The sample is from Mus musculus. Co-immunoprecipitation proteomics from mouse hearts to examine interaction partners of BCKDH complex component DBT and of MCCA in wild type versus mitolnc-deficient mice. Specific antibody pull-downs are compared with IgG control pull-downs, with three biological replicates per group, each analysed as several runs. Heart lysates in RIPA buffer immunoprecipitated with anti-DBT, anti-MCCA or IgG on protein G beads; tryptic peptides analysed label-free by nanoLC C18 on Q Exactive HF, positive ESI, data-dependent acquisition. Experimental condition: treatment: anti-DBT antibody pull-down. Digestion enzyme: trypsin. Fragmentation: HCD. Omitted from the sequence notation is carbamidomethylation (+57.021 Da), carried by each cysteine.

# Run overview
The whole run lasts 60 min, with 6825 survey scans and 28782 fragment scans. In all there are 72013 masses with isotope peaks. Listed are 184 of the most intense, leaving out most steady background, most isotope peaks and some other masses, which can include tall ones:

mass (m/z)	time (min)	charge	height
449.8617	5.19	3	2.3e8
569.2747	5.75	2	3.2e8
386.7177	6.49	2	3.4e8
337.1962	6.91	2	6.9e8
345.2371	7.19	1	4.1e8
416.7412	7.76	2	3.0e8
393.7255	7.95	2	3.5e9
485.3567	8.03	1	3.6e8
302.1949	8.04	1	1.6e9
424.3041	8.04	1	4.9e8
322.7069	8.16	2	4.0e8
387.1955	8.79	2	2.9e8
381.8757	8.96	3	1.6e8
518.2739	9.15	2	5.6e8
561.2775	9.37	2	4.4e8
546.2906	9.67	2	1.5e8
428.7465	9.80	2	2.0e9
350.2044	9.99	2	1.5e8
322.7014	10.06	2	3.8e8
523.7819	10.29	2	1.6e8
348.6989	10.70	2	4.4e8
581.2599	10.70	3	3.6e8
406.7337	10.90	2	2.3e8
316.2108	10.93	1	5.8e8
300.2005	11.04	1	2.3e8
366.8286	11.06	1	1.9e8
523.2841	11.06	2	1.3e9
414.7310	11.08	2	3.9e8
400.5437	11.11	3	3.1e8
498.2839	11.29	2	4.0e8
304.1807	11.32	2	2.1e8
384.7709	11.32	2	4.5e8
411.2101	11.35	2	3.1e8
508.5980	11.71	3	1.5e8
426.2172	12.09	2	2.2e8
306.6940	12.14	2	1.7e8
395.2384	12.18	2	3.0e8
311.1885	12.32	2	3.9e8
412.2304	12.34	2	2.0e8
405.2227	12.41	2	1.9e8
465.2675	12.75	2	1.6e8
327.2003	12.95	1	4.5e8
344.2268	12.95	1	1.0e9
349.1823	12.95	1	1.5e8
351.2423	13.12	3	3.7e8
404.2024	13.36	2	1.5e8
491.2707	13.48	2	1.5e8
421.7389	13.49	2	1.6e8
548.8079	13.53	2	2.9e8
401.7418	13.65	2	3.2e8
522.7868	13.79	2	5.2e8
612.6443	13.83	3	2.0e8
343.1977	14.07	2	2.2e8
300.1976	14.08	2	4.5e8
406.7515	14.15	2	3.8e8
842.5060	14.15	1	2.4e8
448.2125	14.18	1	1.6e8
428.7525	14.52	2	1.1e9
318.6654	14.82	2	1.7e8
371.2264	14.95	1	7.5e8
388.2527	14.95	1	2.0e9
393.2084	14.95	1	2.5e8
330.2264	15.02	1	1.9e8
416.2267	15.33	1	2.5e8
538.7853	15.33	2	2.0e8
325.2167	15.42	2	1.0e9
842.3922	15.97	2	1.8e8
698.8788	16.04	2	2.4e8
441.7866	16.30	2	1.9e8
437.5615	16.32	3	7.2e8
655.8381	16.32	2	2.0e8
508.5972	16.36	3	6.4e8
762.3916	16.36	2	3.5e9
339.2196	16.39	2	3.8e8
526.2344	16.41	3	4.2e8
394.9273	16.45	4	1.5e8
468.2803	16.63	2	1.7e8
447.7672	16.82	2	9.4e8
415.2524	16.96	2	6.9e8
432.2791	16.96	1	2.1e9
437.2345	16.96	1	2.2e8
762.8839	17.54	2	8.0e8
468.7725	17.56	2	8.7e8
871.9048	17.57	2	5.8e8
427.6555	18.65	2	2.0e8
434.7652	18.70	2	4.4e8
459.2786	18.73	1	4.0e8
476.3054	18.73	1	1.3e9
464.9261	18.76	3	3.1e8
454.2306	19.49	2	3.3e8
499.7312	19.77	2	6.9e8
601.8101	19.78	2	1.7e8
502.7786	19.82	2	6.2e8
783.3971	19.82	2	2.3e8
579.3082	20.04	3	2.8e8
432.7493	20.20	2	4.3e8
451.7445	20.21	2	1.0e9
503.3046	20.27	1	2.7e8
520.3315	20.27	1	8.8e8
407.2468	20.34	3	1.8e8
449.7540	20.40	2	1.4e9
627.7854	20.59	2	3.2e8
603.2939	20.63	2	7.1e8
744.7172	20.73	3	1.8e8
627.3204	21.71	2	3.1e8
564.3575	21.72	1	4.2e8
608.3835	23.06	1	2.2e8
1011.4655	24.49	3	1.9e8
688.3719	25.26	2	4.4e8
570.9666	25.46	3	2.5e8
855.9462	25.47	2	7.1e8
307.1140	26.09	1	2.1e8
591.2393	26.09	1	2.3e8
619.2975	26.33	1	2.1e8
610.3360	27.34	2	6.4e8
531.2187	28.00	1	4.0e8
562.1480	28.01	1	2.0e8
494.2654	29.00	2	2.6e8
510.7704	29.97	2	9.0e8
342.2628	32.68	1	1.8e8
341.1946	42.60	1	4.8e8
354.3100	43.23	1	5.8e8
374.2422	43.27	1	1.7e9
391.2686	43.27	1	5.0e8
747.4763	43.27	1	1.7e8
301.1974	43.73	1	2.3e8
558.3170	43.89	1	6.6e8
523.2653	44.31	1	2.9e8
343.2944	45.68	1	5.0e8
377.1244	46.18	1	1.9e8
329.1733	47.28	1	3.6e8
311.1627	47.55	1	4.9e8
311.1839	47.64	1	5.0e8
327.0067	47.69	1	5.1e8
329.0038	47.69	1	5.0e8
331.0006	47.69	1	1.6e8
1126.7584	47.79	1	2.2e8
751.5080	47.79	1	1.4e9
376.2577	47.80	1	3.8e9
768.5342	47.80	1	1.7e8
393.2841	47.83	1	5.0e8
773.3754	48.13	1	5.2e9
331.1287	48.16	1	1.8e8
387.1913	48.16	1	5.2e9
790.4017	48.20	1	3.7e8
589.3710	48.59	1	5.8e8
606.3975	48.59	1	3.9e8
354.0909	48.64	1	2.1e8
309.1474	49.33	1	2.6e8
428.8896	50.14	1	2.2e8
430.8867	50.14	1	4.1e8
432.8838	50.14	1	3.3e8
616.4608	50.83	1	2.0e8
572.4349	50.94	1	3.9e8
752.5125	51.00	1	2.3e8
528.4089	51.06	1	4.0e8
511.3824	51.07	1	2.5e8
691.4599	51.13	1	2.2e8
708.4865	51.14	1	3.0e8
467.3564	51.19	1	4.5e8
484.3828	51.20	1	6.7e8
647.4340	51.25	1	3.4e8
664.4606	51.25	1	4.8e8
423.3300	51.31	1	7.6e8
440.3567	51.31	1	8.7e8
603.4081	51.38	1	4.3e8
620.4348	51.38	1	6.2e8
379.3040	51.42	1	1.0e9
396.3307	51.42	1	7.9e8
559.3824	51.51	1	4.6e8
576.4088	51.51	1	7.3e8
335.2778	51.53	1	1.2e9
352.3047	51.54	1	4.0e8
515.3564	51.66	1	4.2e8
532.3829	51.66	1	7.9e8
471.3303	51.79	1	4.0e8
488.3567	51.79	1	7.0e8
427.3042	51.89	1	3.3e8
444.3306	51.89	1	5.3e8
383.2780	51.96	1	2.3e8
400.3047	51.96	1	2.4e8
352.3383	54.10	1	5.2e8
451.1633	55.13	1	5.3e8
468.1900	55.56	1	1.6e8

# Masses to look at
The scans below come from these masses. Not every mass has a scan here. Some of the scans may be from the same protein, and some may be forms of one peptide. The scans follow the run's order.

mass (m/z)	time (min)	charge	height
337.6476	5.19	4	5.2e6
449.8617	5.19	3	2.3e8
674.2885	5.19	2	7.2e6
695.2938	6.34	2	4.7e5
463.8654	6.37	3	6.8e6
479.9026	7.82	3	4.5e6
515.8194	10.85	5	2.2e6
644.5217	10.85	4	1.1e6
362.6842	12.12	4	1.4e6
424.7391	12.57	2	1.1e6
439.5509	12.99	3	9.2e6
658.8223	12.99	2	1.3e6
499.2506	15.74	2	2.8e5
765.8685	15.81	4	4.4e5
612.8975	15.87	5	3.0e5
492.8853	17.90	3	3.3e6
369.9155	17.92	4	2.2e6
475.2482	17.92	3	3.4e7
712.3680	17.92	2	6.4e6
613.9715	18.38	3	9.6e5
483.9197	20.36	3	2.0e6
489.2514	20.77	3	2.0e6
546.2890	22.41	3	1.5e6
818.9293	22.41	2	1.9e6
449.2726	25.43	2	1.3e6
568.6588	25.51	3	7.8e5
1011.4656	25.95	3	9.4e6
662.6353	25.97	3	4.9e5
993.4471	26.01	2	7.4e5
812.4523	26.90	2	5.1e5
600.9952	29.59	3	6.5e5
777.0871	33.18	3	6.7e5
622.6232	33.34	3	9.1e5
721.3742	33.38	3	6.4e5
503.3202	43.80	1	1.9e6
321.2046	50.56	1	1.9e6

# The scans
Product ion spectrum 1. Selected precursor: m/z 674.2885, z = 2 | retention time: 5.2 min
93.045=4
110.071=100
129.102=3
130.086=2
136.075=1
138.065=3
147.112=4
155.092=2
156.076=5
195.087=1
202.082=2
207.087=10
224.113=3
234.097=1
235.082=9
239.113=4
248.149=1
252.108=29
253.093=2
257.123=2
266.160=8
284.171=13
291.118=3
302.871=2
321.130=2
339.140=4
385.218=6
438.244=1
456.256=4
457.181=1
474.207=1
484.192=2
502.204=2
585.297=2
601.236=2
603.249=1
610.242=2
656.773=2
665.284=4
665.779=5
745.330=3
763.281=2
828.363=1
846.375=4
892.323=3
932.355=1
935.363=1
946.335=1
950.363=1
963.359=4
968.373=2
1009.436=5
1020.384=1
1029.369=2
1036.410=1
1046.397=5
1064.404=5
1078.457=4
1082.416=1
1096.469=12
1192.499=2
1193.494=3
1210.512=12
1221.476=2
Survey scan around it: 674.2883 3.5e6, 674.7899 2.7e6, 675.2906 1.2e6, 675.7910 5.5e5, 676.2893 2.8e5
Match: HNSYTCEATHK
Estimated confidence: high, 99%
From: Igk protein (Igk, Q58EU8)
Ion assignments: 110.07 [immonium H] | 129.10 [y1-H2O+] | 130.09 [y1-NH3+] | 136.08 [immonium Y] | 147.11 [y1+] | 202.08 [internal NS] | 224.11 [a2+] | 234.10 [b2-H2O+] | 235.08 [b2-NH3+] | 239.11 [internal TH] | 252.11 [b2+] | 266.16 [y2-H2O+] | 284.17 [y2+] | 321.13 [b3-H2O+] | 339.14 [b3+] | 385.22 [y3+] | 438.24 [y4-H2O+] | 456.26 [y4+] | 474.21 [a4+] | 484.19 [b4-H2O+] | 502.20 [b4+] | 585.30 [y5+] | 601.24 [b10++] | 603.25 [b5+] | 665.28 [parent-H2O++] | 665.78 [parent-NH3++] | 745.33 [y6+] | 763.28 [b6+] | 828.36 [y7-H2O+] | 846.38 [y7+] | 892.32 [b7+] | 935.36 [a8+] | 946.34 [b8-NH3+] | 963.36 [b8+] | 1009.44 [y8+] | 1036.41 [a9+] | 1046.40 [b9-H2O+] | 1064.40 [b9+] | 1078.46 [y9-H2O+] | 1096.47 [y9+] | 1192.50 [y10-H2O+] | 1193.49 [y10-NH3+] | 1210.51 [y10+]

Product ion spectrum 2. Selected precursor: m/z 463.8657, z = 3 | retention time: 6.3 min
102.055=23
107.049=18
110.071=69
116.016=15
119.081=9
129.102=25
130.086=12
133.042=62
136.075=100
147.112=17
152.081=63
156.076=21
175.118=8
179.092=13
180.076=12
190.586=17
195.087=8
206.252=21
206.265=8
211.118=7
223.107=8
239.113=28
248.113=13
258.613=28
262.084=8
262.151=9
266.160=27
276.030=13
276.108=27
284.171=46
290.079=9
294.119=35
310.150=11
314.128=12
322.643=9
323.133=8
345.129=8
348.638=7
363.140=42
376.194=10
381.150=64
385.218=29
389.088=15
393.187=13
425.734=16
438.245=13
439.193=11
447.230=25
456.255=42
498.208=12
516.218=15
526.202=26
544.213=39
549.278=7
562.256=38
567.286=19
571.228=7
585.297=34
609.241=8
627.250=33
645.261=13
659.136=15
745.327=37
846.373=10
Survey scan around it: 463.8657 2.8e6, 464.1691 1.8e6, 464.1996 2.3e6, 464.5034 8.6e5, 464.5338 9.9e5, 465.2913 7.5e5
Against scan 1, this peptide measures about 42.01 Da heavier. The peaks in common include that scan's y1+, y2+, y3+, y4+, y5+, y6+ and y7+. Shifted by that mass: scan 1's b2+ to 294.12, b3+ to 381.15, b4+ to 544.21, b5+ to 645.26.
Match: [Acetyl]-HNSYTCEATHK
Estimated confidence: fairly high, 90%
From: Igk protein (Igk, Q58EU8)
Ion assignments: 102.06 [immonium E] | 110.07 [immonium H] | 129.10 [y1-H2O+] | 130.09 [y1-NH3+] | 133.04 [immonium C(cam)] | 136.08 [immonium Y] | 147.11 [y1+] | 152.08 [a1+] | 180.08 [b1+] | 211.12 [internal TH-CO] | 239.11 [internal TH] | 262.08 [internal TC] | 266.16 [y2-H2O+] | 276.11 [b2-H2O+] | 284.17 [y2+] | 290.08 [internal CE] | 294.12 [b2+] | 310.15 [internal ATH] | 314.13 [b5-H2O++] | 323.13 [b5++] | 363.14 [b3-H2O+] | 381.15 [b3+] | 385.22 [y3+] | 438.25 [y4-H2O+] | 439.19 [internal EATH] | 456.26 [y4+] | 516.22 [a4+] | 526.20 [b4-H2O+] | 544.21 [b4+] | 567.29 [y5-H2O+] | 585.30 [y5+] | 627.25 [b5-H2O+] | 645.26 [b5+] | 745.33 [y6+] | 846.37 [y7+]

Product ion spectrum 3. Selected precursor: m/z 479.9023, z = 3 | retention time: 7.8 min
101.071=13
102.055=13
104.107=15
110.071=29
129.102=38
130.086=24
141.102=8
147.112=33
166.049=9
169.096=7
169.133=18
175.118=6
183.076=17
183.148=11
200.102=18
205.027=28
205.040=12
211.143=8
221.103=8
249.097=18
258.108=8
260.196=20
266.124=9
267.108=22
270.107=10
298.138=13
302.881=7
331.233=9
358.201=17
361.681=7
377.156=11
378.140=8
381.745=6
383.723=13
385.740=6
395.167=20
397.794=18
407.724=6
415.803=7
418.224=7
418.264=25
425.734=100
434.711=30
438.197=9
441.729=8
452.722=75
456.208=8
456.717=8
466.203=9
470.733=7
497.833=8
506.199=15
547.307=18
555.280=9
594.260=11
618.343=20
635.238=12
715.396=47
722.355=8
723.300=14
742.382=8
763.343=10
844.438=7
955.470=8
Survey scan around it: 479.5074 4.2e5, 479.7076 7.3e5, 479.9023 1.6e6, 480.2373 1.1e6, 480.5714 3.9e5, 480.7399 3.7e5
Match: AQEHQEPAESALK
Estimated confidence: high, 99%
From: Ubiquinone biosynthesis O-methyltransferase, mitochondrial (Coq3, Q8BMS4)
Ion assignments: 101.07 [immonium Q] | 102.06 [immonium E] | 110.07 [immonium H] | 129.10 [y1-H2O+] | 130.09 [y1-NH3+] | 147.11 [y1+] | 183.08 [b2-NH3+] | 200.10 [b2+] | 260.20 [y2+] | 298.14 [internal EPA] | 331.23 [y3+] | 358.20 [y7++] | 377.16 [internal QEH-H2O] | 395.17 [internal QEH] | 418.26 [y4+] | 456.21 [internal PAESA] | 466.20 [b4+] | 547.31 [y5+] | 555.28 [y10++] | 594.26 [b5+] | 618.34 [y6+] | 715.40 [y7+] | 723.30 [b6+] | 844.44 [y8+] | 955.47 [y9-NH3+]

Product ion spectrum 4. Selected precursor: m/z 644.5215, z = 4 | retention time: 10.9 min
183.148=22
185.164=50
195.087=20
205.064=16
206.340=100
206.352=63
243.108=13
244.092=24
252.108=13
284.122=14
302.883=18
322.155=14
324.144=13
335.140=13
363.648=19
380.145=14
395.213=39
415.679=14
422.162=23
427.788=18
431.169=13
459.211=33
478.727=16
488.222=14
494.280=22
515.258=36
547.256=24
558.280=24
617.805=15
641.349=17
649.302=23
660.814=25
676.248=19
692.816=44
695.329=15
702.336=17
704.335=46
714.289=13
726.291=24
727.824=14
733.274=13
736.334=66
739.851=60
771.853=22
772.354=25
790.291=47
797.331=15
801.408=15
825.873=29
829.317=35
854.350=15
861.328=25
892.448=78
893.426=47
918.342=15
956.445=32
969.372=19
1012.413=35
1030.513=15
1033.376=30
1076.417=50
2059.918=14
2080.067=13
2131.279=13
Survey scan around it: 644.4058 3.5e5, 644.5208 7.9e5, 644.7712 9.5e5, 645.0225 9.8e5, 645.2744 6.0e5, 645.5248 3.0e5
Match: GM[Oxidation]GGHGYGGAGDASSGFHGGHFVHM[Oxidation]R
Estimated confidence: high, 99%
From: Heterogeneous nuclear ribonucleoprotein H3 (Hnrnph3, D3Z3N4)
Ion assignments: 205.06 [b2+] | 243.11 [internal GGAG] | 244.09 [internal AGD] | 252.11 [internal GGH] | 322.16 [y2+] | 395.21 [y3-CH4SO+] | 422.16 [b10-H2O++] | 431.17 [b10++] | 459.21 [y3+] | 478.73 [y8++] | 494.28 [y4-CH4SO+] | 515.26 [y9-CH4SO++] | 547.26 [y9++] | 558.28 [y4+] | 641.35 [y5-CH4SO+] | 649.30 [y11++] | 660.81 [y12-CH4SO++] | 676.25 [b7+] | 692.82 [y12++] | 704.34 [y13-CH4SO++] | 726.29 [b9-CH4SO+] | 727.82 [y13-NH3++] | 733.27 [b8+] | 736.33 [y13++] | 739.85 [y14-CH4SO++] | 771.85 [y14++] | 772.35 [y14++ M+1] | 790.29 [b9+] | 797.33 [b10-CH4SO+] | 854.35 [b11-CH4SO+] | 861.33 [b10+] | 892.45 [y8-CH4SO+] | 918.34 [b11+] | 956.45 [y8+] | 969.37 [b12-CH4SO+] | 1033.38 [b12+]

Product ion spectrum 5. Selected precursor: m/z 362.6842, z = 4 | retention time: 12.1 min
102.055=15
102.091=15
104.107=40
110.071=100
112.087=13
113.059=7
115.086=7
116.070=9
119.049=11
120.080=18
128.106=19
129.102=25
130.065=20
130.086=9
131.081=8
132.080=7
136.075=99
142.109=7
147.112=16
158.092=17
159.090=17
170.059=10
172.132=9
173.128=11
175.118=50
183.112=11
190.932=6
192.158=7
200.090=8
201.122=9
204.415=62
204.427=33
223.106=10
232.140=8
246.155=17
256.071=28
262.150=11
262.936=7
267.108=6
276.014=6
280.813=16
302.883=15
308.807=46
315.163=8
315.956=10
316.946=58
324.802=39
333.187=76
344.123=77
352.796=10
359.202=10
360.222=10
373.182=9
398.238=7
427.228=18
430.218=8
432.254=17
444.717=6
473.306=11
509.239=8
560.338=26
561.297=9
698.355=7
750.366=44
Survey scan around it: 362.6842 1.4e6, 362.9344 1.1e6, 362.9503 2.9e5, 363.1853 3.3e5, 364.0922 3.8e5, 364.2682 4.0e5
Match: [Acetyl]-LRDWHHEVSAR
Estimated confidence: fairly high, 85%
From: Isoform 2 of PDZ and LIM domain protein 5 (Pdlim5, Q8CI51-2) (or a close relative)
Ion assignments: 102.06 [immonium E] | 110.07 [immonium H] | 112.09 [immonium R-NH3] | 128.11 [a1+] | 158.09 [y1-NH3+] | 159.09 [immonium W] | 175.12 [y1+] | 246.16 [y2+] | 333.19 [y3+] | 427.23 [b3+] | 432.25 [y4+] | 561.30 [y5+] | 698.36 [y6+] | 750.37 [b5+]

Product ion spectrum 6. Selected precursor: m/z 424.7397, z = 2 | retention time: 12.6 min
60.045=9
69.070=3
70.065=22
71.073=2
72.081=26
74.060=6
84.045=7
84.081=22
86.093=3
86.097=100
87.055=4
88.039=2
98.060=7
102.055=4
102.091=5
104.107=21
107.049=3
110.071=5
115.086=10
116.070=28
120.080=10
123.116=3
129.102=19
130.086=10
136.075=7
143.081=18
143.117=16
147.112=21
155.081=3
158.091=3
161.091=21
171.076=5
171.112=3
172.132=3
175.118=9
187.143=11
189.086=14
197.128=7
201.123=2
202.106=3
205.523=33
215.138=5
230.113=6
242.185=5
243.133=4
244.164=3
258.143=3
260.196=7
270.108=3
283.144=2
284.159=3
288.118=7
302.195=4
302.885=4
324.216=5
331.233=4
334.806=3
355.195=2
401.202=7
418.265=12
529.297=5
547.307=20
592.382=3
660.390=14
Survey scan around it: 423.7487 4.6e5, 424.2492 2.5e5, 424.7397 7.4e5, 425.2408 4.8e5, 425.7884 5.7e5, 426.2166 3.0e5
Match: STIESALK
Estimated confidence: high, 99%
From: Translational activator of cytochrome c oxidase 1 (Taco1, Q8K0Z7)
Ion assignments: 60.05 [a1+] | 74.06 [immonium T] | 84.05 [immonium E-H2O] | 84.08 [immonium K-NH3] | 86.10 [immonium L/I] | 102.06 [immonium E] | 129.10 [y1-H2O+] | 130.09 [y1-NH3+] | 147.11 [y1+] | 161.09 [a2+] | 171.08 [b2-H2O+] | 189.09 [b2+] | 201.12 [y4-NH3++] | 242.19 [y2-H2O+] | 260.20 [y2+] | 270.11 [internal ESA-H2O] | 284.16 [b3-H2O+] | 288.12 [internal ESA] | 331.23 [y3+] | 401.20 [internal IESA] | 418.27 [y4+] | 529.30 [y5-H2O+] | 547.31 [y5+] | 660.39 [y6+]

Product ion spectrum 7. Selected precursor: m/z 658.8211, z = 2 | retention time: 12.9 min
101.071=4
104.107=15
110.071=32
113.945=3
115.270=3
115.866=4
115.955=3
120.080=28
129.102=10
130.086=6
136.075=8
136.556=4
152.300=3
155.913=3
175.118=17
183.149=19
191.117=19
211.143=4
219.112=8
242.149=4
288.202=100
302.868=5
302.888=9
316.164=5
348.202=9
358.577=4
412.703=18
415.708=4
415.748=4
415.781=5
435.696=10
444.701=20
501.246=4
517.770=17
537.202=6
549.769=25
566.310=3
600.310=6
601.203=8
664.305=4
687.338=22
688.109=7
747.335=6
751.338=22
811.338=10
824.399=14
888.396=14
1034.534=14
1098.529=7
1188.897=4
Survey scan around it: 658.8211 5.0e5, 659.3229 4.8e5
Match: FAPLHSM[Oxidation]NDLR
Estimated confidence: high, 99%
From: Ubiquinone biosynthesis O-methyltransferase, mitochondrial (Coq3, Q8BMS4)
Ion assignments: 110.07 [immonium H] | 120.08 [immonium F] | 175.12 [y1+] | 183.15 [internal PL-CO] | 191.12 [a2+] | 211.14 [internal PL] | 219.11 [b2+] | 288.20 [y2+] | 316.16 [b3+] | 348.20 [internal PLH] | 412.70 [y7-CH4SO++] | 435.70 [y7-H2O++] | 444.70 [y7++] | 501.25 [y8++] | 517.77 [y9-CH4SO++] | 549.77 [y9++] | 566.31 [b5+] | 600.31 [y5-CH4SO+] | 664.31 [y5+] | 687.34 [y6-CH4SO+] | 751.34 [y6+] | 824.40 [y7-CH4SO+] | 888.40 [y7+] | 1034.53 [y9-CH4SO+] | 1098.53 [y9+]

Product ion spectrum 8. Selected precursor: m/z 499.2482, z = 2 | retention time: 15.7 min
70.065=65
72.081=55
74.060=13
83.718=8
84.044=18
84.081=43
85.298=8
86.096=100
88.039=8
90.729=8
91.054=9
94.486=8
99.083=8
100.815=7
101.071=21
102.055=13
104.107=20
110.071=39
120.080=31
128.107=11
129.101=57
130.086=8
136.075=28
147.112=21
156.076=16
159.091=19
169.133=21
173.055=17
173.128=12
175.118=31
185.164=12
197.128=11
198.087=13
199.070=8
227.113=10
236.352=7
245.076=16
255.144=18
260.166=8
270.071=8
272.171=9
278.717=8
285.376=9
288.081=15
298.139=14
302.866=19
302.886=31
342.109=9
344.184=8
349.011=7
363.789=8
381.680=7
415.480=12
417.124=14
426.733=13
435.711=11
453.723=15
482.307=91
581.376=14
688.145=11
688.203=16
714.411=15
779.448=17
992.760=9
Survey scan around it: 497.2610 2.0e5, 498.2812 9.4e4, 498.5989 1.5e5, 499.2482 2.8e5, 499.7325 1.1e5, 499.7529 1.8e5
Match: DGDEVPLPR
Estimated confidence: fairly high, 85%
From: Metaxin-1 (Mtx1, P47802)
Ion assignments: 70.07 [immonium P] | 72.08 [immonium V] | 84.04 [immonium E-H2O] | 86.10 [immonium L/I] | 88.04 [a1+] | 102.06 [immonium E] | 173.06 [b2+] | 175.12 [y1+] | 255.14 [y2-NH3+] | 270.07 [b3-H2O+] | 272.17 [y2+] | 288.08 [b3+] | 417.12 [b4+] | 482.31 [y4+] | 581.38 [y5+]

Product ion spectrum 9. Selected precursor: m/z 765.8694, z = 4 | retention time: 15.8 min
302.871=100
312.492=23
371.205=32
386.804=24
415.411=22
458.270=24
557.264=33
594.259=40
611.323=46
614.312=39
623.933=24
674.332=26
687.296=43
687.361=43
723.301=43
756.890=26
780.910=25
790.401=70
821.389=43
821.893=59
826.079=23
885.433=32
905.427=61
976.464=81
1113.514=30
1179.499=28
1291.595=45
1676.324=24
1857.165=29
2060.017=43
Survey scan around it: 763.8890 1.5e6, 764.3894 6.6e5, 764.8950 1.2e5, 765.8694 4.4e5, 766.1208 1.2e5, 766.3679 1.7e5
Match: AQEHQEPAESALKGETGALHAN[Deamidated]TSGSPSVR
Estimated confidence: fairly high, 90%
From: Ubiquinone biosynthesis O-methyltransferase, mitochondrial (Coq3, Q8BMS4)
Ion assignments: 458.27 [y4+] | 557.26 [y11++] | 594.26 [b5+] | 723.30 [b6+] | 790.40 [y8+] | 821.39 [y17++] | 821.89 [y17++ M+1] | 885.43 [y18++] | 905.43 [y9+] | 976.46 [y10+] | 1113.51 [y11+]

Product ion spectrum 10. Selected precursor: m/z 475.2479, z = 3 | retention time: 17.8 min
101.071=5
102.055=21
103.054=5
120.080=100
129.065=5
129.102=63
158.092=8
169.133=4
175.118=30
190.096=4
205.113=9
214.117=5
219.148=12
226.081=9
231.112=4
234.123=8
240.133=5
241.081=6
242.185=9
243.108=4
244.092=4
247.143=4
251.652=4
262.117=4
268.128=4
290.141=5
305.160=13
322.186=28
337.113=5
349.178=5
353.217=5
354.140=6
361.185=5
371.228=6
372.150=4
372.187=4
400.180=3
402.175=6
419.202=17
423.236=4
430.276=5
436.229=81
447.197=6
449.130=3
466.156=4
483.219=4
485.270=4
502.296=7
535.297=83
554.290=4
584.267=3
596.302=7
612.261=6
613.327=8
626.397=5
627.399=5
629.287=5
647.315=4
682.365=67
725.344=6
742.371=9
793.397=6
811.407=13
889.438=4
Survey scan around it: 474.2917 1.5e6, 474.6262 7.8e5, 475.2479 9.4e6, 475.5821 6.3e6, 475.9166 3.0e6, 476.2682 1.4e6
Match: LKENQEFVNFR
Estimated confidence: high, 98%
From: Protein NipSnap homolog 2 (Nipsnap2, O55126)
Ion assignments: 101.07 [immonium Q] | 102.06 [immonium E] | 120.08 [immonium F] | 158.09 [y1-NH3+] | 175.12 [y1+] | 214.12 [internal VN] | 219.15 [internal FV-CO] | 226.08 [internal EN-H2O] | 234.12 [internal NF-CO] | 242.19 [b2+] | 243.11 [internal NQ] | 244.09 [internal EN] | 247.14 [internal FV] | 262.12 [internal NF] | 305.16 [y2-NH3+] | 322.19 [y2+] | 353.22 [b3-H2O+] | 354.14 [internal ENQ-H2O] | 361.19 [internal FVN] | 371.23 [b3+] | 372.15 [internal ENQ] | 372.19 [internal KEN] | 419.20 [y3-NH3+] | 436.23 [y3+] | 485.27 [b4+] | 535.30 [y4+] | 596.30 [b5-NH3+] | 613.33 [b5+] | 647.32 [y10-NH3++] | 682.37 [y5+] | 725.34 [b6-NH3+] | 742.37 [b6+] | 793.40 [y6-H2O+] | 811.41 [y6+] | 889.44 [b7+]

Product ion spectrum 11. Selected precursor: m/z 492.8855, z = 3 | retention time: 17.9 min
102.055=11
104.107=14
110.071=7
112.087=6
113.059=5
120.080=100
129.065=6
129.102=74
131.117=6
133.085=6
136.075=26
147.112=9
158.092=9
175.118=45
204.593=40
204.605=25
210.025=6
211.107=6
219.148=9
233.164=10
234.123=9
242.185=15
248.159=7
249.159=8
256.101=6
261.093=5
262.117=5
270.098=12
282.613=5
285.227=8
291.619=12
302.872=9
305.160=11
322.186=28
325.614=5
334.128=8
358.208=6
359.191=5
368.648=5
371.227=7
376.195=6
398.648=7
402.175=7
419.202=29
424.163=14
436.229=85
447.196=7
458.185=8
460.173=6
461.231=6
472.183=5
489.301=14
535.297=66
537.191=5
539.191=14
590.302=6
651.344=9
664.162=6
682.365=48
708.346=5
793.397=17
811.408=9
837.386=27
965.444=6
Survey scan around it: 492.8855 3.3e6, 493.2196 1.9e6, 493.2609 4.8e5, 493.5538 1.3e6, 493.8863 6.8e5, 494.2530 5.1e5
Against scan 10, the neutral mass is about 52.91 Da heavier. Recurring here: scan 10's b2+, y1+, y2+, y3+, y4+, y5+ and y6+.
Match: LKENQEFVNFR plus an iron(III) ion in place of three protons (+52.911 Da), site not determined
Estimated confidence: fairly high, 90%
From: Protein NipSnap homolog 2 (Nipsnap2, O55126)
Ion assignments: 102.06 [immonium E] | 112.09 [immonium R-NH3] | 120.08 [immonium F] | 158.09 [y1-NH3+] | 175.12 [y1+] | 234.12 [internal NF-CO] | 242.19 [b2+] | 262.12 [internal NF] | 305.16 [y2-NH3+] | 322.19 [y2+] | 419.20 [y3-NH3+] | 436.23 [y3+] | 461.23 [y7-H2O++] | 535.30 [y4+] | 682.37 [y5+] | 793.40 [y6-H2O+] | 811.41 [y6+]

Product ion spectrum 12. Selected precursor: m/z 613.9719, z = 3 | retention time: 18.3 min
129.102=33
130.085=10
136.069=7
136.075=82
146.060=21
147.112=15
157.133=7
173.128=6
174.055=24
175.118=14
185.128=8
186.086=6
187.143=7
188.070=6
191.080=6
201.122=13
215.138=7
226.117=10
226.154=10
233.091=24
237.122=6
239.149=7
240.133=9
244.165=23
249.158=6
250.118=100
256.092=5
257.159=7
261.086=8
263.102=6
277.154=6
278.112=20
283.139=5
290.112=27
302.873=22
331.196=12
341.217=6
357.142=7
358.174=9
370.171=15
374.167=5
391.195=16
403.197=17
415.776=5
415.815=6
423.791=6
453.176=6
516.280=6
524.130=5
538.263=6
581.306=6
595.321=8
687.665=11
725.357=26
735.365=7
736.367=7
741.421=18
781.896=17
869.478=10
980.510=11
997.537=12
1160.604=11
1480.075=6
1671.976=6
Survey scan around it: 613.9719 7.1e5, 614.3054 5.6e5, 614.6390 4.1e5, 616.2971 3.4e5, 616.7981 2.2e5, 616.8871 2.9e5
Match: NYLAW[Dioxidation]YQQKPGQSPK
Estimated confidence: fairly high, 90%
From: a variant or close relative of Igk protein (Igk, Q58EU8)
Ion assignments: 129.10 [y1-H2O+] | 130.09 [y1-NH3+] | 136.08 [immonium Y] | 147.11 [y1+] | 157.13 [internal LA-CO] | 185.13 [internal LA] | 186.09 [internal GQ] | 226.15 [y2-H2O+] | 244.17 [y2+] | 249.16 [internal YL-CO] | 250.12 [a2+] | 257.16 [internal QK] | 261.09 [b2-NH3+] | 277.15 [internal YL] | 278.11 [b2+] | 283.14 [internal PGQ] | 290.11 [internal AW[Dioxidation]] | 331.20 [y3+] | 370.17 [internal PGQS] | 374.17 [b3-NH3+] | 391.20 [b3+] | 403.20 [internal LAW[Dioxidation]] | 453.18 [internal AW[Dioxidation]Y] | 516.28 [y5+] | 595.32 [y6-H2O+] | 725.36 [y12++] | 741.42 [y7+] | 781.90 [y13++] | 869.48 [y8+] | 980.51 [y9-NH3+] | 997.54 [y9+] | 1160.60 [y10+]

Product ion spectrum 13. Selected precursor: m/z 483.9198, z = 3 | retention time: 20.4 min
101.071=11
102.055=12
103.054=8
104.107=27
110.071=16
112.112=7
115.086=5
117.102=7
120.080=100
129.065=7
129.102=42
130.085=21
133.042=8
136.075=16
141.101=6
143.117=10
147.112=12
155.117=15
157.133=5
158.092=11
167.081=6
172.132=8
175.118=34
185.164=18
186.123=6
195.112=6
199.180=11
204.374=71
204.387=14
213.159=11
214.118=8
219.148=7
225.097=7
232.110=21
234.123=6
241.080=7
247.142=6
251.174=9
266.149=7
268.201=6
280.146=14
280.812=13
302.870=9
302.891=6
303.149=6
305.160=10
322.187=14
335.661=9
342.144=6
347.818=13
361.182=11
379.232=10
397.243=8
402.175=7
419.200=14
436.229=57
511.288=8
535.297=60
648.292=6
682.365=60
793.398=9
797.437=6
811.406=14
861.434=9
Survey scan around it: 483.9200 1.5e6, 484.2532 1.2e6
Compared with scan 10, the neutral mass is about 26.02 Da heavier. Recurring here: scan 10's y1+, y2+, y3+, y4+, y5+ and y6+. Shifted by that mass: that scan's b2+ to 268.20, b3+ to 397.24, b4+ to 511.29.
Match: [Delta:H(2)C(2)]-LKENQEFVNFR
Estimated confidence: fairly high, 85%
From: Protein NipSnap homolog 2 (Nipsnap2, O55126)
Ion assignments: 101.07 [immonium Q] | 102.06 [immonium E] | 112.11 [a1+] | 120.08 [immonium F] | 158.09 [y1-NH3+] | 175.12 [y1+] | 186.12 [internal VN-CO] | 214.12 [internal VN] | 247.14 [b4-H2O++] | 251.17 [b2-NH3+] | 268.20 [b2+] | 305.16 [y2-NH3+] | 322.19 [y2+] | 379.23 [b3-H2O+] | 397.24 [b3+] | 419.20 [y3-NH3+] | 436.23 [y3+] | 511.29 [b4+] | 535.30 [y4+] | 682.37 [y5+] | 793.40 [y6-H2O+] | 811.41 [y6+]

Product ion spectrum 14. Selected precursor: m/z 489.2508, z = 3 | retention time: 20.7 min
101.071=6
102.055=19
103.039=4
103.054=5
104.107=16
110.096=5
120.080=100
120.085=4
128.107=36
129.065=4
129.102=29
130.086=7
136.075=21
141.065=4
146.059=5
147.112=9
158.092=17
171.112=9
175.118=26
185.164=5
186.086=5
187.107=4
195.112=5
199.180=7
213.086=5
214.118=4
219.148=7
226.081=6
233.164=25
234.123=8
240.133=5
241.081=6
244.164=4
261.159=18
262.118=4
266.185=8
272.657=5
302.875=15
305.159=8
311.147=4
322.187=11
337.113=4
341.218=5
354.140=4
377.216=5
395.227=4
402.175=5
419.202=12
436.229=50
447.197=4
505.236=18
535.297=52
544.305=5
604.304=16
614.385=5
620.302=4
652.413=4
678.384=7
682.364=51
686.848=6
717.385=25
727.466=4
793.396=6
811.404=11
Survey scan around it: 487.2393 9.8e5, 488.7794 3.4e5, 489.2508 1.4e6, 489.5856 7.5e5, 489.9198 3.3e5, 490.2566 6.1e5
Relative to scan 10, the neutral mass is about 42.01 Da heavier. Recurring here: that scan's y1+, y2+, y3+, y4+, y5+ and y6+.
Match: [Acetyl]-LKENQEFVNFR
Estimated confidence: medium, 80%
Lower-ranked matches: LK[Acetyl]ENQEFVNFR, very low, 5%
From: Protein NipSnap homolog 2 (Nipsnap2, O55126)
Ion assignments under the best match: 101.07 [immonium Q] | 102.06 [immonium E] | 120.08 [immonium F] | 128.11 [a1+] | 158.09 [y1-NH3+] | 175.12 [y1+] | 214.12 [internal VN] | 234.12 [internal NF-CO] | 262.12 [internal NF] | 266.19 [b2-H2O+] | 305.16 [y2-NH3+] | 322.19 [y2+] | 395.23 [b3-H2O+] | 419.20 [y3-NH3+] | 436.23 [y3+] | 535.30 [y4+] | 682.36 [y5+] | 793.40 [y6-H2O+] | 811.40 [y6+]

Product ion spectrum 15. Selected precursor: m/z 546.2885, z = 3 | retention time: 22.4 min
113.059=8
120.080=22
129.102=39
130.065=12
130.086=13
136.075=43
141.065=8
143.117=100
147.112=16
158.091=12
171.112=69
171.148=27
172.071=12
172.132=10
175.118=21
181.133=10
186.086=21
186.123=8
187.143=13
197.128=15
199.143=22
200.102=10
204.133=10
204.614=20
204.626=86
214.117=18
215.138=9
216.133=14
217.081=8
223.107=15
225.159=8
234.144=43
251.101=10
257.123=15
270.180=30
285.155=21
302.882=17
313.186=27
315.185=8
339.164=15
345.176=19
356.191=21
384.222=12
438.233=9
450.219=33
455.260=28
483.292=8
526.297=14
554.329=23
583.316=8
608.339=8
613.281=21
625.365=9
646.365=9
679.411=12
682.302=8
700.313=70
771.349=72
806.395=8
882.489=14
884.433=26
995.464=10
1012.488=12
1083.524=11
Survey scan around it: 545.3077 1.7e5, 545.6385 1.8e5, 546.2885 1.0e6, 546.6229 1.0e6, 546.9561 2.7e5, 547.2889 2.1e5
Match: AVVVNAAQLASYSQ[Deamidated]SK
Estimated confidence: high, 98%
From: Mitochondrial 2-oxoglutarate/malate carrier protein (Slc25a11, Q9CR62)
Ion assignments: 129.10 [y1-H2O+] | 130.09 [y1-NH3+] | 136.08 [immonium Y] | 143.12 [a2+] | 147.11 [y1+] | 158.09 [internal NA-CO] | 171.11 [b2+] | 171.15 [internal VV-CO] | 186.09 [internal NA] | 186.12 [internal VN-CO] | 199.14 [internal VV] | 200.10 [internal AQ] | 214.12 [internal VN] | 216.13 [y2-H2O+] | 217.08 [internal SQ[Deamidated]] | 223.11 [internal SY-CO] | 234.14 [y2+] | 251.10 [internal SY] | 257.12 [internal NAA] | 270.18 [b3+] | 285.16 [internal VNA] | 313.19 [internal VVN] | 345.18 [y3-H2O+] | 356.19 [internal VNAA] | 384.22 [internal VVNA] | 450.22 [y4+] | 483.29 [b5+] | 554.33 [b6+] | 608.34 [b7-NH3+] | 613.28 [y5+] | 625.37 [b7+] | 682.30 [y6-H2O+] | 700.31 [y6+] | 771.35 [y7+] | 884.43 [y8+] | 995.46 [y9-NH3+] | 1012.49 [y9+] | 1083.52 [y10+]

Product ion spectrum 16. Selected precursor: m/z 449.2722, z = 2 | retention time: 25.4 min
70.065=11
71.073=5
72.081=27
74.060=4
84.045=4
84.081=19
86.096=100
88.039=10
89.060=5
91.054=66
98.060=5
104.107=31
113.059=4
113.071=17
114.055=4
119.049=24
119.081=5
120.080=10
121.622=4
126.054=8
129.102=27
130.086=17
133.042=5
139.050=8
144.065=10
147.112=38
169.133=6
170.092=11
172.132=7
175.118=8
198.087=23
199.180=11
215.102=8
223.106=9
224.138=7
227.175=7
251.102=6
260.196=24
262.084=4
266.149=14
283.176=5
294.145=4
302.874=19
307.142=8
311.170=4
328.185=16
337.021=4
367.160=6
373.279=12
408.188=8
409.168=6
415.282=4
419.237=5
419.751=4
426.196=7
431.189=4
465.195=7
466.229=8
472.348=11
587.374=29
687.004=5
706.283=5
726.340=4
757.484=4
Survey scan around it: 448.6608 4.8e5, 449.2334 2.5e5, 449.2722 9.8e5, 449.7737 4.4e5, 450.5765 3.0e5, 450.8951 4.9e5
Match: [Delta:H(2)C(2)]-NGLDVLLK
Estimated confidence: fairly high, 85%
From: Mitochondrial 2-oxoglutarate/malate carrier protein (Slc25a11, Q9CR62)
Ion assignments: 72.08 [immonium V] | 84.08 [immonium K-NH3] | 86.10 [immonium L/I] | 88.04 [immonium D] | 113.07 [a1+] | 129.10 [y1-H2O+] | 130.09 [y1-NH3+] | 147.11 [y1+] | 170.09 [a2+] | 198.09 [b2+] | 199.18 [internal LL-CO] | 215.10 [internal DV] | 227.18 [internal LL] | 260.20 [y2+] | 283.18 [a3+] | 294.15 [b3-NH3+] | 311.17 [b3+] | 328.19 [internal LDV] | 373.28 [y3+] | 408.19 [b4-H2O+] | 409.17 [b4-NH3+] | 426.20 [b4+] | 472.35 [y4+] | 587.37 [y5+] | 757.48 [y7+]

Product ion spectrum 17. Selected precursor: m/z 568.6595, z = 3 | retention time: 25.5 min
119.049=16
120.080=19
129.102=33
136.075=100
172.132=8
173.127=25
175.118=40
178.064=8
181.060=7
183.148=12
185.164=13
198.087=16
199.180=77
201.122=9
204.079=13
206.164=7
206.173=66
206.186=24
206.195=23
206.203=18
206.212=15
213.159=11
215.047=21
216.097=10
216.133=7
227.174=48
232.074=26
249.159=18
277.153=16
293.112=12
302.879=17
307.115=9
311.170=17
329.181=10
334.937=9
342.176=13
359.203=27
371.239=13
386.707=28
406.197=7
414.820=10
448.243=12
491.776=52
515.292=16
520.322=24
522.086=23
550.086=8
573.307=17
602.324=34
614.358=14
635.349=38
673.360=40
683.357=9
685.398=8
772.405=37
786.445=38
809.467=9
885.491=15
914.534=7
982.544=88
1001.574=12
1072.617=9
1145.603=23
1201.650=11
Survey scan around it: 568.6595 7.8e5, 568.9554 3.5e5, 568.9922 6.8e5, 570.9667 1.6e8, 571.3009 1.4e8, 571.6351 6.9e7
Match: LLIYK[Formyl]ASTLASGVPSR
Estimated confidence: medium, 70%
Lower-ranked matches: LLIYKAS[Formyl]TLASGVPSR, very low, 15%
Ion assignments under the best match: 136.08 [immonium Y] | 175.12 [y1+] | 198.09 [internal ASG-H2O] | 199.18 [a2+] | 216.10 [internal ASG] | 227.17 [b2+] | 329.18 [internal LASG] | 342.18 [y3-NH3+] | 359.20 [y3+] | 515.29 [y5+] | 602.32 [y6+] | 673.36 [y7+] | 786.45 [y8+] | 1201.65 [y12+]

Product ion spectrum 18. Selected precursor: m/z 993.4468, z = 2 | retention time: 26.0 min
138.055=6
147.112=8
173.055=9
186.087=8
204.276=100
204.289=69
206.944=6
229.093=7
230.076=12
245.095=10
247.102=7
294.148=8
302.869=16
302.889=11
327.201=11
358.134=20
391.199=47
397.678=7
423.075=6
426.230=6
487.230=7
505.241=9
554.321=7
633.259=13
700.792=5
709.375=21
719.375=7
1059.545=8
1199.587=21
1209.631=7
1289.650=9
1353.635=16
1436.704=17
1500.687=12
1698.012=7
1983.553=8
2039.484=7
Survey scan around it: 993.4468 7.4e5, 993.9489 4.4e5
Match: DGGQQFTEEFQTLNPM[Oxidation]K
Estimated confidence: high, 99%
From: Maleylacetoacetate isomerase (Gstz1, Q9WVL0)
Ion assignments: 147.11 [y1+] | 173.06 [b2+] | 230.08 [b3+] | 294.15 [y2+] | 327.20 [y3-CH4SO+] | 358.13 [b4+] | 391.20 [y3+] | 426.23 [internal TLNP] | 487.23 [y4-H2O+] | 505.24 [y4+] | 633.26 [b6+] | 719.38 [y6+] | 1059.55 [y9-CH4SO+] | 1353.64 [y11+] | 1436.70 [y12-CH4SO+] | 1500.69 [y12+]

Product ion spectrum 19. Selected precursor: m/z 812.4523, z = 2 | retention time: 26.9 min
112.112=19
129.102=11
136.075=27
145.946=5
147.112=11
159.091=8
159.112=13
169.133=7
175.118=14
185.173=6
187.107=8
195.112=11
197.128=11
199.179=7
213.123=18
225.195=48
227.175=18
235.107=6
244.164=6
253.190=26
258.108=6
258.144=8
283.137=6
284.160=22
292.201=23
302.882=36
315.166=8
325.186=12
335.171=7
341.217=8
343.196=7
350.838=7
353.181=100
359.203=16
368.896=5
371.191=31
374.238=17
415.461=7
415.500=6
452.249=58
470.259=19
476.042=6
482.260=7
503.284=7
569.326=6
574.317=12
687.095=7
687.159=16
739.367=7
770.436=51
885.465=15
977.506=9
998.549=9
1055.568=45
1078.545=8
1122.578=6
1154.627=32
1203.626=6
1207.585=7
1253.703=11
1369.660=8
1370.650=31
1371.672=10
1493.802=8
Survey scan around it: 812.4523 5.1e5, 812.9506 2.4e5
Match: [Acetyl]-LGASVVGIDPVAENIK
Estimated confidence: fairly high, 85%
From: Ubiquinone biosynthesis O-methyltransferase, mitochondrial (Coq3, Q8BMS4)
Ion assignments: 129.10 [y1-H2O+] | 147.11 [y1+] | 159.11 [internal SV-CO] | 169.13 [internal PV-CO] | 187.11 [internal SV] | 195.11 [b2-H2O+] | 197.13 [internal PV] | 213.12 [b2+] | 258.14 [internal ASV] | 284.16 [b3+] | 315.17 [internal GASV] | 343.20 [a4+] | 353.18 [b4-H2O+] | 371.19 [b4+] | 374.24 [y3+] | 452.25 [b5-H2O+] | 470.26 [b5+] | 503.28 [y4+] | 569.33 [b6+] | 574.32 [y5+] | 770.44 [y7+] | 885.47 [y8+] | 998.55 [y9+] | 1055.57 [y10+] | 1154.63 [y11+] | 1253.70 [y12+]

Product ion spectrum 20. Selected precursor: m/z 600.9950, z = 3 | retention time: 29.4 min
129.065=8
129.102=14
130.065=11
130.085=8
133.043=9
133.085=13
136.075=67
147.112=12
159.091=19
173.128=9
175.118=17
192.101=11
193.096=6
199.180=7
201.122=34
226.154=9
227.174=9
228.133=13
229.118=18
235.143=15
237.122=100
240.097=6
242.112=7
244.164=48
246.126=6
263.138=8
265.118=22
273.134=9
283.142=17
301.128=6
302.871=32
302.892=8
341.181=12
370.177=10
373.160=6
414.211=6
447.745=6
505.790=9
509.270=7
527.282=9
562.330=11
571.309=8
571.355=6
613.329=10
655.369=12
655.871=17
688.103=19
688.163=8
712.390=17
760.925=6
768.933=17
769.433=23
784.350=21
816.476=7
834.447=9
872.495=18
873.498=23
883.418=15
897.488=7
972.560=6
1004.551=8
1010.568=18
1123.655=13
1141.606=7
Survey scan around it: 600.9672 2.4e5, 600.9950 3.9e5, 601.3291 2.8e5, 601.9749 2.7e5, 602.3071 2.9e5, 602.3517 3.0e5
Match: TYLNWLLQRPGQSPK
Estimated confidence: high, 99%
From: Igk protein (Igk, Q58EU8)
Ion assignments: 129.10 [y1-H2O+] | 130.09 [y1-NH3+] | 136.08 [immonium Y] | 147.11 [y1+] | 159.09 [immonium W] | 199.18 [internal LL-CO] | 226.15 [y2-H2O+] | 227.17 [internal LL] | 228.13 [internal LN] | 237.12 [a2+] | 244.16 [y2+] | 265.12 [b2+] | 273.13 [internal NW-CO] | 301.13 [internal NW] | 414.21 [internal LNW] | 505.79 [y9++] | 562.33 [y10++] | 613.33 [y6+] | 655.37 [y11++] | 655.87 [y11++ M+1] | 712.39 [y12++] | 768.93 [y13++] | 769.43 [y7+] | 897.49 [y8+] | 1010.57 [y9+] | 1123.66 [y10+]

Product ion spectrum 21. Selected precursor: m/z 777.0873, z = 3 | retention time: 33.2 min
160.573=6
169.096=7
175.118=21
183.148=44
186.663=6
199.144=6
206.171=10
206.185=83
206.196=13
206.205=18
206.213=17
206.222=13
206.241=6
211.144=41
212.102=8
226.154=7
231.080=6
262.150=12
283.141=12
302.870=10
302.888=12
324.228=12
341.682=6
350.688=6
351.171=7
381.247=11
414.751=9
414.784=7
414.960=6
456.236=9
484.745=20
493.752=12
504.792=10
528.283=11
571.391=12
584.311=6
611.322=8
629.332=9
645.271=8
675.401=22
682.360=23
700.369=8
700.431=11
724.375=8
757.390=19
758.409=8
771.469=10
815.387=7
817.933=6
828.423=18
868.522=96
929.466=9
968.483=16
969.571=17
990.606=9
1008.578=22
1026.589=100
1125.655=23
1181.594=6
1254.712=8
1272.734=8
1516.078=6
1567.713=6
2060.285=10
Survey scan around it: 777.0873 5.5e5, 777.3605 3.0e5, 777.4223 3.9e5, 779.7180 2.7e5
Match: [Delta:H(2)C(2)]-ALIGM[Oxidation]TAGATGAFVGTPAEVALIR
Estimated confidence: fairly high, 85%
From: Mitochondrial 2-oxoglutarate/malate carrier protein (Slc25a11, Q9CR62)
Ion assignments: 169.10 [internal PA] | 175.12 [y1+] | 183.15 [a2+] | 211.14 [b2+] | 324.23 [b3+] | 381.25 [b4+] | 504.79 [y10-H2O++] | 528.28 [b5+] | 571.39 [y5+] | 611.32 [b6-H2O+] | 629.33 [b6+] | 682.36 [b7-H2O+] | 700.37 [b7+] | 700.43 [y6+] | 757.39 [b8+] | 771.47 [y7+] | 828.42 [b9+] | 868.52 [y8+] | 929.47 [b10+] | 968.48 [b11-H2O+] | 969.57 [y9+] | 1008.58 [y10-H2O+] | 1026.59 [y10+] | 1125.66 [y11+] | 1254.71 [y12-H2O+] | 1272.73 [y12+]

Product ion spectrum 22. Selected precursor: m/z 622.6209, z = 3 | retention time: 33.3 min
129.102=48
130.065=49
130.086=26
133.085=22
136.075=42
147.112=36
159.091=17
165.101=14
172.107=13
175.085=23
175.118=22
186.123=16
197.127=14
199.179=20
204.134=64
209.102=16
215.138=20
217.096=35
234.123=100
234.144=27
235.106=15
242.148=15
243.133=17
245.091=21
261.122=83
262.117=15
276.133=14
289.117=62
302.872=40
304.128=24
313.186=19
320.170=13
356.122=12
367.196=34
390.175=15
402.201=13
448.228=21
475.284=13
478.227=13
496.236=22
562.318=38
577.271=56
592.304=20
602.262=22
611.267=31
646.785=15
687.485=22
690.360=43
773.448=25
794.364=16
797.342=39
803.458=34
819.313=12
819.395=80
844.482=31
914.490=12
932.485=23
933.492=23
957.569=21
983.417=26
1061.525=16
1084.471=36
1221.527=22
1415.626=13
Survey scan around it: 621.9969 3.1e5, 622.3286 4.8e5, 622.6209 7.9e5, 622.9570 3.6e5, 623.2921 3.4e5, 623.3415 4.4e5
Match: NFQALAHTWWDEYGK
Estimated confidence: high, 99%
From: Ubiquinone biosynthesis O-methyltransferase, mitochondrial (Coq3, Q8BMS4)
Ion assignments: 129.10 [y1-H2O+] | 130.09 [y1-NH3+] | 136.08 [immonium Y] | 147.11 [y1+] | 159.09 [immonium W] | 186.12 [y2-H2O+] | 204.13 [y2+] | 234.12 [a2+] | 245.09 [b2-NH3+] | 262.12 [b2+] | 313.19 [internal QAL] | 367.20 [y3+] | 390.18 [b3+] | 478.23 [y4-H2O+] | 496.24 [y4+] | 602.26 [y9-H2O++] | 611.27 [y5+] | 646.79 [y10++] | 794.36 [y13-NH3++] | 797.34 [y6+] | 983.42 [y7+] | 1084.47 [y8+] | 1221.53 [y9+]

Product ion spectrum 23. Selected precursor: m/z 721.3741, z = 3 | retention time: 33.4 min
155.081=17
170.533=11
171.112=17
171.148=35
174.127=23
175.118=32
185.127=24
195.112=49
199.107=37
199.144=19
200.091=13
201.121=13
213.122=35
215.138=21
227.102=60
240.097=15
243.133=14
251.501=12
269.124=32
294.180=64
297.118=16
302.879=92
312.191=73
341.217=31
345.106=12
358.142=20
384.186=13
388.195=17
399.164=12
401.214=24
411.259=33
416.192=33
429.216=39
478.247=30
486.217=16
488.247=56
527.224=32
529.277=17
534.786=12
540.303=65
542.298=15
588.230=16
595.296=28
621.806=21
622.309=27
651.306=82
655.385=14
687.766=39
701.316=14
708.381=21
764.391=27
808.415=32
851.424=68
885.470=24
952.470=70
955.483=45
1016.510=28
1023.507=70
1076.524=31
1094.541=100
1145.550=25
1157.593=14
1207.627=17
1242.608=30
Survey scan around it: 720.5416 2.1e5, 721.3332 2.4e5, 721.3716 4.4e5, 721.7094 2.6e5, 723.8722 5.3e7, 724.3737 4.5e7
Match: [Delta:H(2)C(2)]-VSVVEPGNFIAATSLYSPER
Estimated confidence: fairly high, 85%
From: D-beta-hydroxybutyrate dehydrogenase, mitochondrial (Bdh1, Q80XN0)
Ion assignments: 155.08 [internal PG] | 171.15 [internal VV-CO] | 175.12 [y1+] | 185.13 [a2+] | 195.11 [b2-H2O+] | 199.11 [internal EP-CO] | 199.14 [internal VV] | 201.12 [internal SL] | 213.12 [b2+] | 227.10 [internal EP] | 269.12 [internal PGN] | 294.18 [b3-H2O+] | 312.19 [b3+] | 384.19 [y3-NH3+] | 401.21 [y3+] | 411.26 [b4+] | 416.19 [internal PGNF] | 488.25 [y4+] | 529.28 [internal PGNFI] | 540.30 [b5+] | 651.31 [y5+] | 764.39 [y6+] | 808.42 [b8+] | 851.42 [y7+] | 952.47 [y8+] | 955.48 [b9+] | 1023.51 [y9+] | 1076.52 [y10-H2O+] | 1094.54 [y10+] | 1207.63 [y11+]

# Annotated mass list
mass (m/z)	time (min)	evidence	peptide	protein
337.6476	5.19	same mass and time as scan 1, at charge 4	HNSYTCEATHK	Igk
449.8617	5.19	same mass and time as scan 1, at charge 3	HNSYTCEATHK	Igk
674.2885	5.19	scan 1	HNSYTCEATHK	Igk
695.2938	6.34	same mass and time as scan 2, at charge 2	[Acetyl]-HNSYTCEATHK	Igk
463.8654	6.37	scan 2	[Acetyl]-HNSYTCEATHK	Igk
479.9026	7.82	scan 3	AQEHQEPAESALK	Coq3
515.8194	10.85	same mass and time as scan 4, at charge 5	GM[Oxidation]GGHGYGGAGDASSGFHGGHFVHM[Oxidation]R	Hnrnph3
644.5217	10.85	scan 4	GM[Oxidation]GGHGYGGAGDASSGFHGGHFVHM[Oxidation]R	Hnrnph3
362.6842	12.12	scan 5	[Acetyl]-LRDWHHEVSAR	Pdlim5 (or a close relative)
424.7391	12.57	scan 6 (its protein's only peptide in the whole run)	STIESALK	Taco1 (rests on one peptide)
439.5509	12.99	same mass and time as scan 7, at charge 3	FAPLHSM[Oxidation]NDLR	Coq3
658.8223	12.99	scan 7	FAPLHSM[Oxidation]NDLR	Coq3
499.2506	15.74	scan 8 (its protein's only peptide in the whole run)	DGDEVPLPR	Mtx1 (rests on one peptide)
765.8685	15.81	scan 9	AQEHQEPAESALKGETGALHAN[Deamidated]TSGSPSVR	Coq3
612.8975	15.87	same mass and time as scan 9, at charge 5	AQEHQEPAESALKGETGALHAN[Deamidated]TSGSPSVR	Coq3
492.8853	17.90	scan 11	LKENQEFVNFR with an iron(III) ion in place of three protons (+52.911 Da) (unlocalised)	Nipsnap2
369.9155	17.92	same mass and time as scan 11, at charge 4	LKENQEFVNFR with an iron(III) ion in place of three protons (+52.911 Da); the site is not settled	Nipsnap2
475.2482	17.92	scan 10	LKENQEFVNFR	Nipsnap2
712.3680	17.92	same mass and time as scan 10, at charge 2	LKENQEFVNFR	Nipsnap2
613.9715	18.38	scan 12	NYLAW[Dioxidation]YQQKPGQSPK	a variant or close relative of Igk
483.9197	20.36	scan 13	[Delta:H(2)C(2)]-LKENQEFVNFR	Nipsnap2
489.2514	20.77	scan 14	[Acetyl]-LKENQEFVNFR (site uncertain)	Nipsnap2
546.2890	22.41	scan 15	AVVVNAAQLASYSQ[Deamidated]SK	Slc25a11
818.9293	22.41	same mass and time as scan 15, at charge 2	AVVVNAAQLASYSQ[Deamidated]SK	Slc25a11
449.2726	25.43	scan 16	[Delta:H(2)C(2)]-NGLDVLLK	Slc25a11
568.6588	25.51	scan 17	LLIYK[Formyl]ASTLASGVPSR (site uncertain)	-
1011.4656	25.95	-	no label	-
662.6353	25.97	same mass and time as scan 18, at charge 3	DGGQQFTEEFQTLNPM[Oxidation]K	Gstz1
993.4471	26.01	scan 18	DGGQQFTEEFQTLNPM[Oxidation]K	Gstz1
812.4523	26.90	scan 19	[Acetyl]-LGASVVGIDPVAENIK	Coq3
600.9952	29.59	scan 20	TYLNWLLQRPGQSPK	Igk
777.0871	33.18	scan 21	[Delta:H(2)C(2)]-ALIGM[Oxidation]TAGATGAFVGTPAEVALIR	Slc25a11
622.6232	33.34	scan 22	NFQALAHTWWDEYGK	Coq3
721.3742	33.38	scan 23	[Delta:H(2)C(2)]-VSVVEPGNFIAATSLYSPER	Bdh1
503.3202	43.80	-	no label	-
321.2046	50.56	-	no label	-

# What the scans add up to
- Scans 1, 2, 12 and 20: 3 peptides of Igk protein (Igk, Q58EU8) or of its close relatives.
- Scans 3, 7, 9, 19 and 22: 5 peptides of Ubiquinone biosynthesis O-methyltransferase, mitochondrial (Coq3, Q8BMS4). These scans cover residues 100-125, 168-183 and 336-365 of its 370 residues.
- Scans 15, 16 and 21: 3 peptides of Mitochondrial 2-oxoglutarate/malate carrier protein (Slc25a11, Q9CR62). These scans cover residues 123-146, 191-206 and 261-268 of its 314 residues.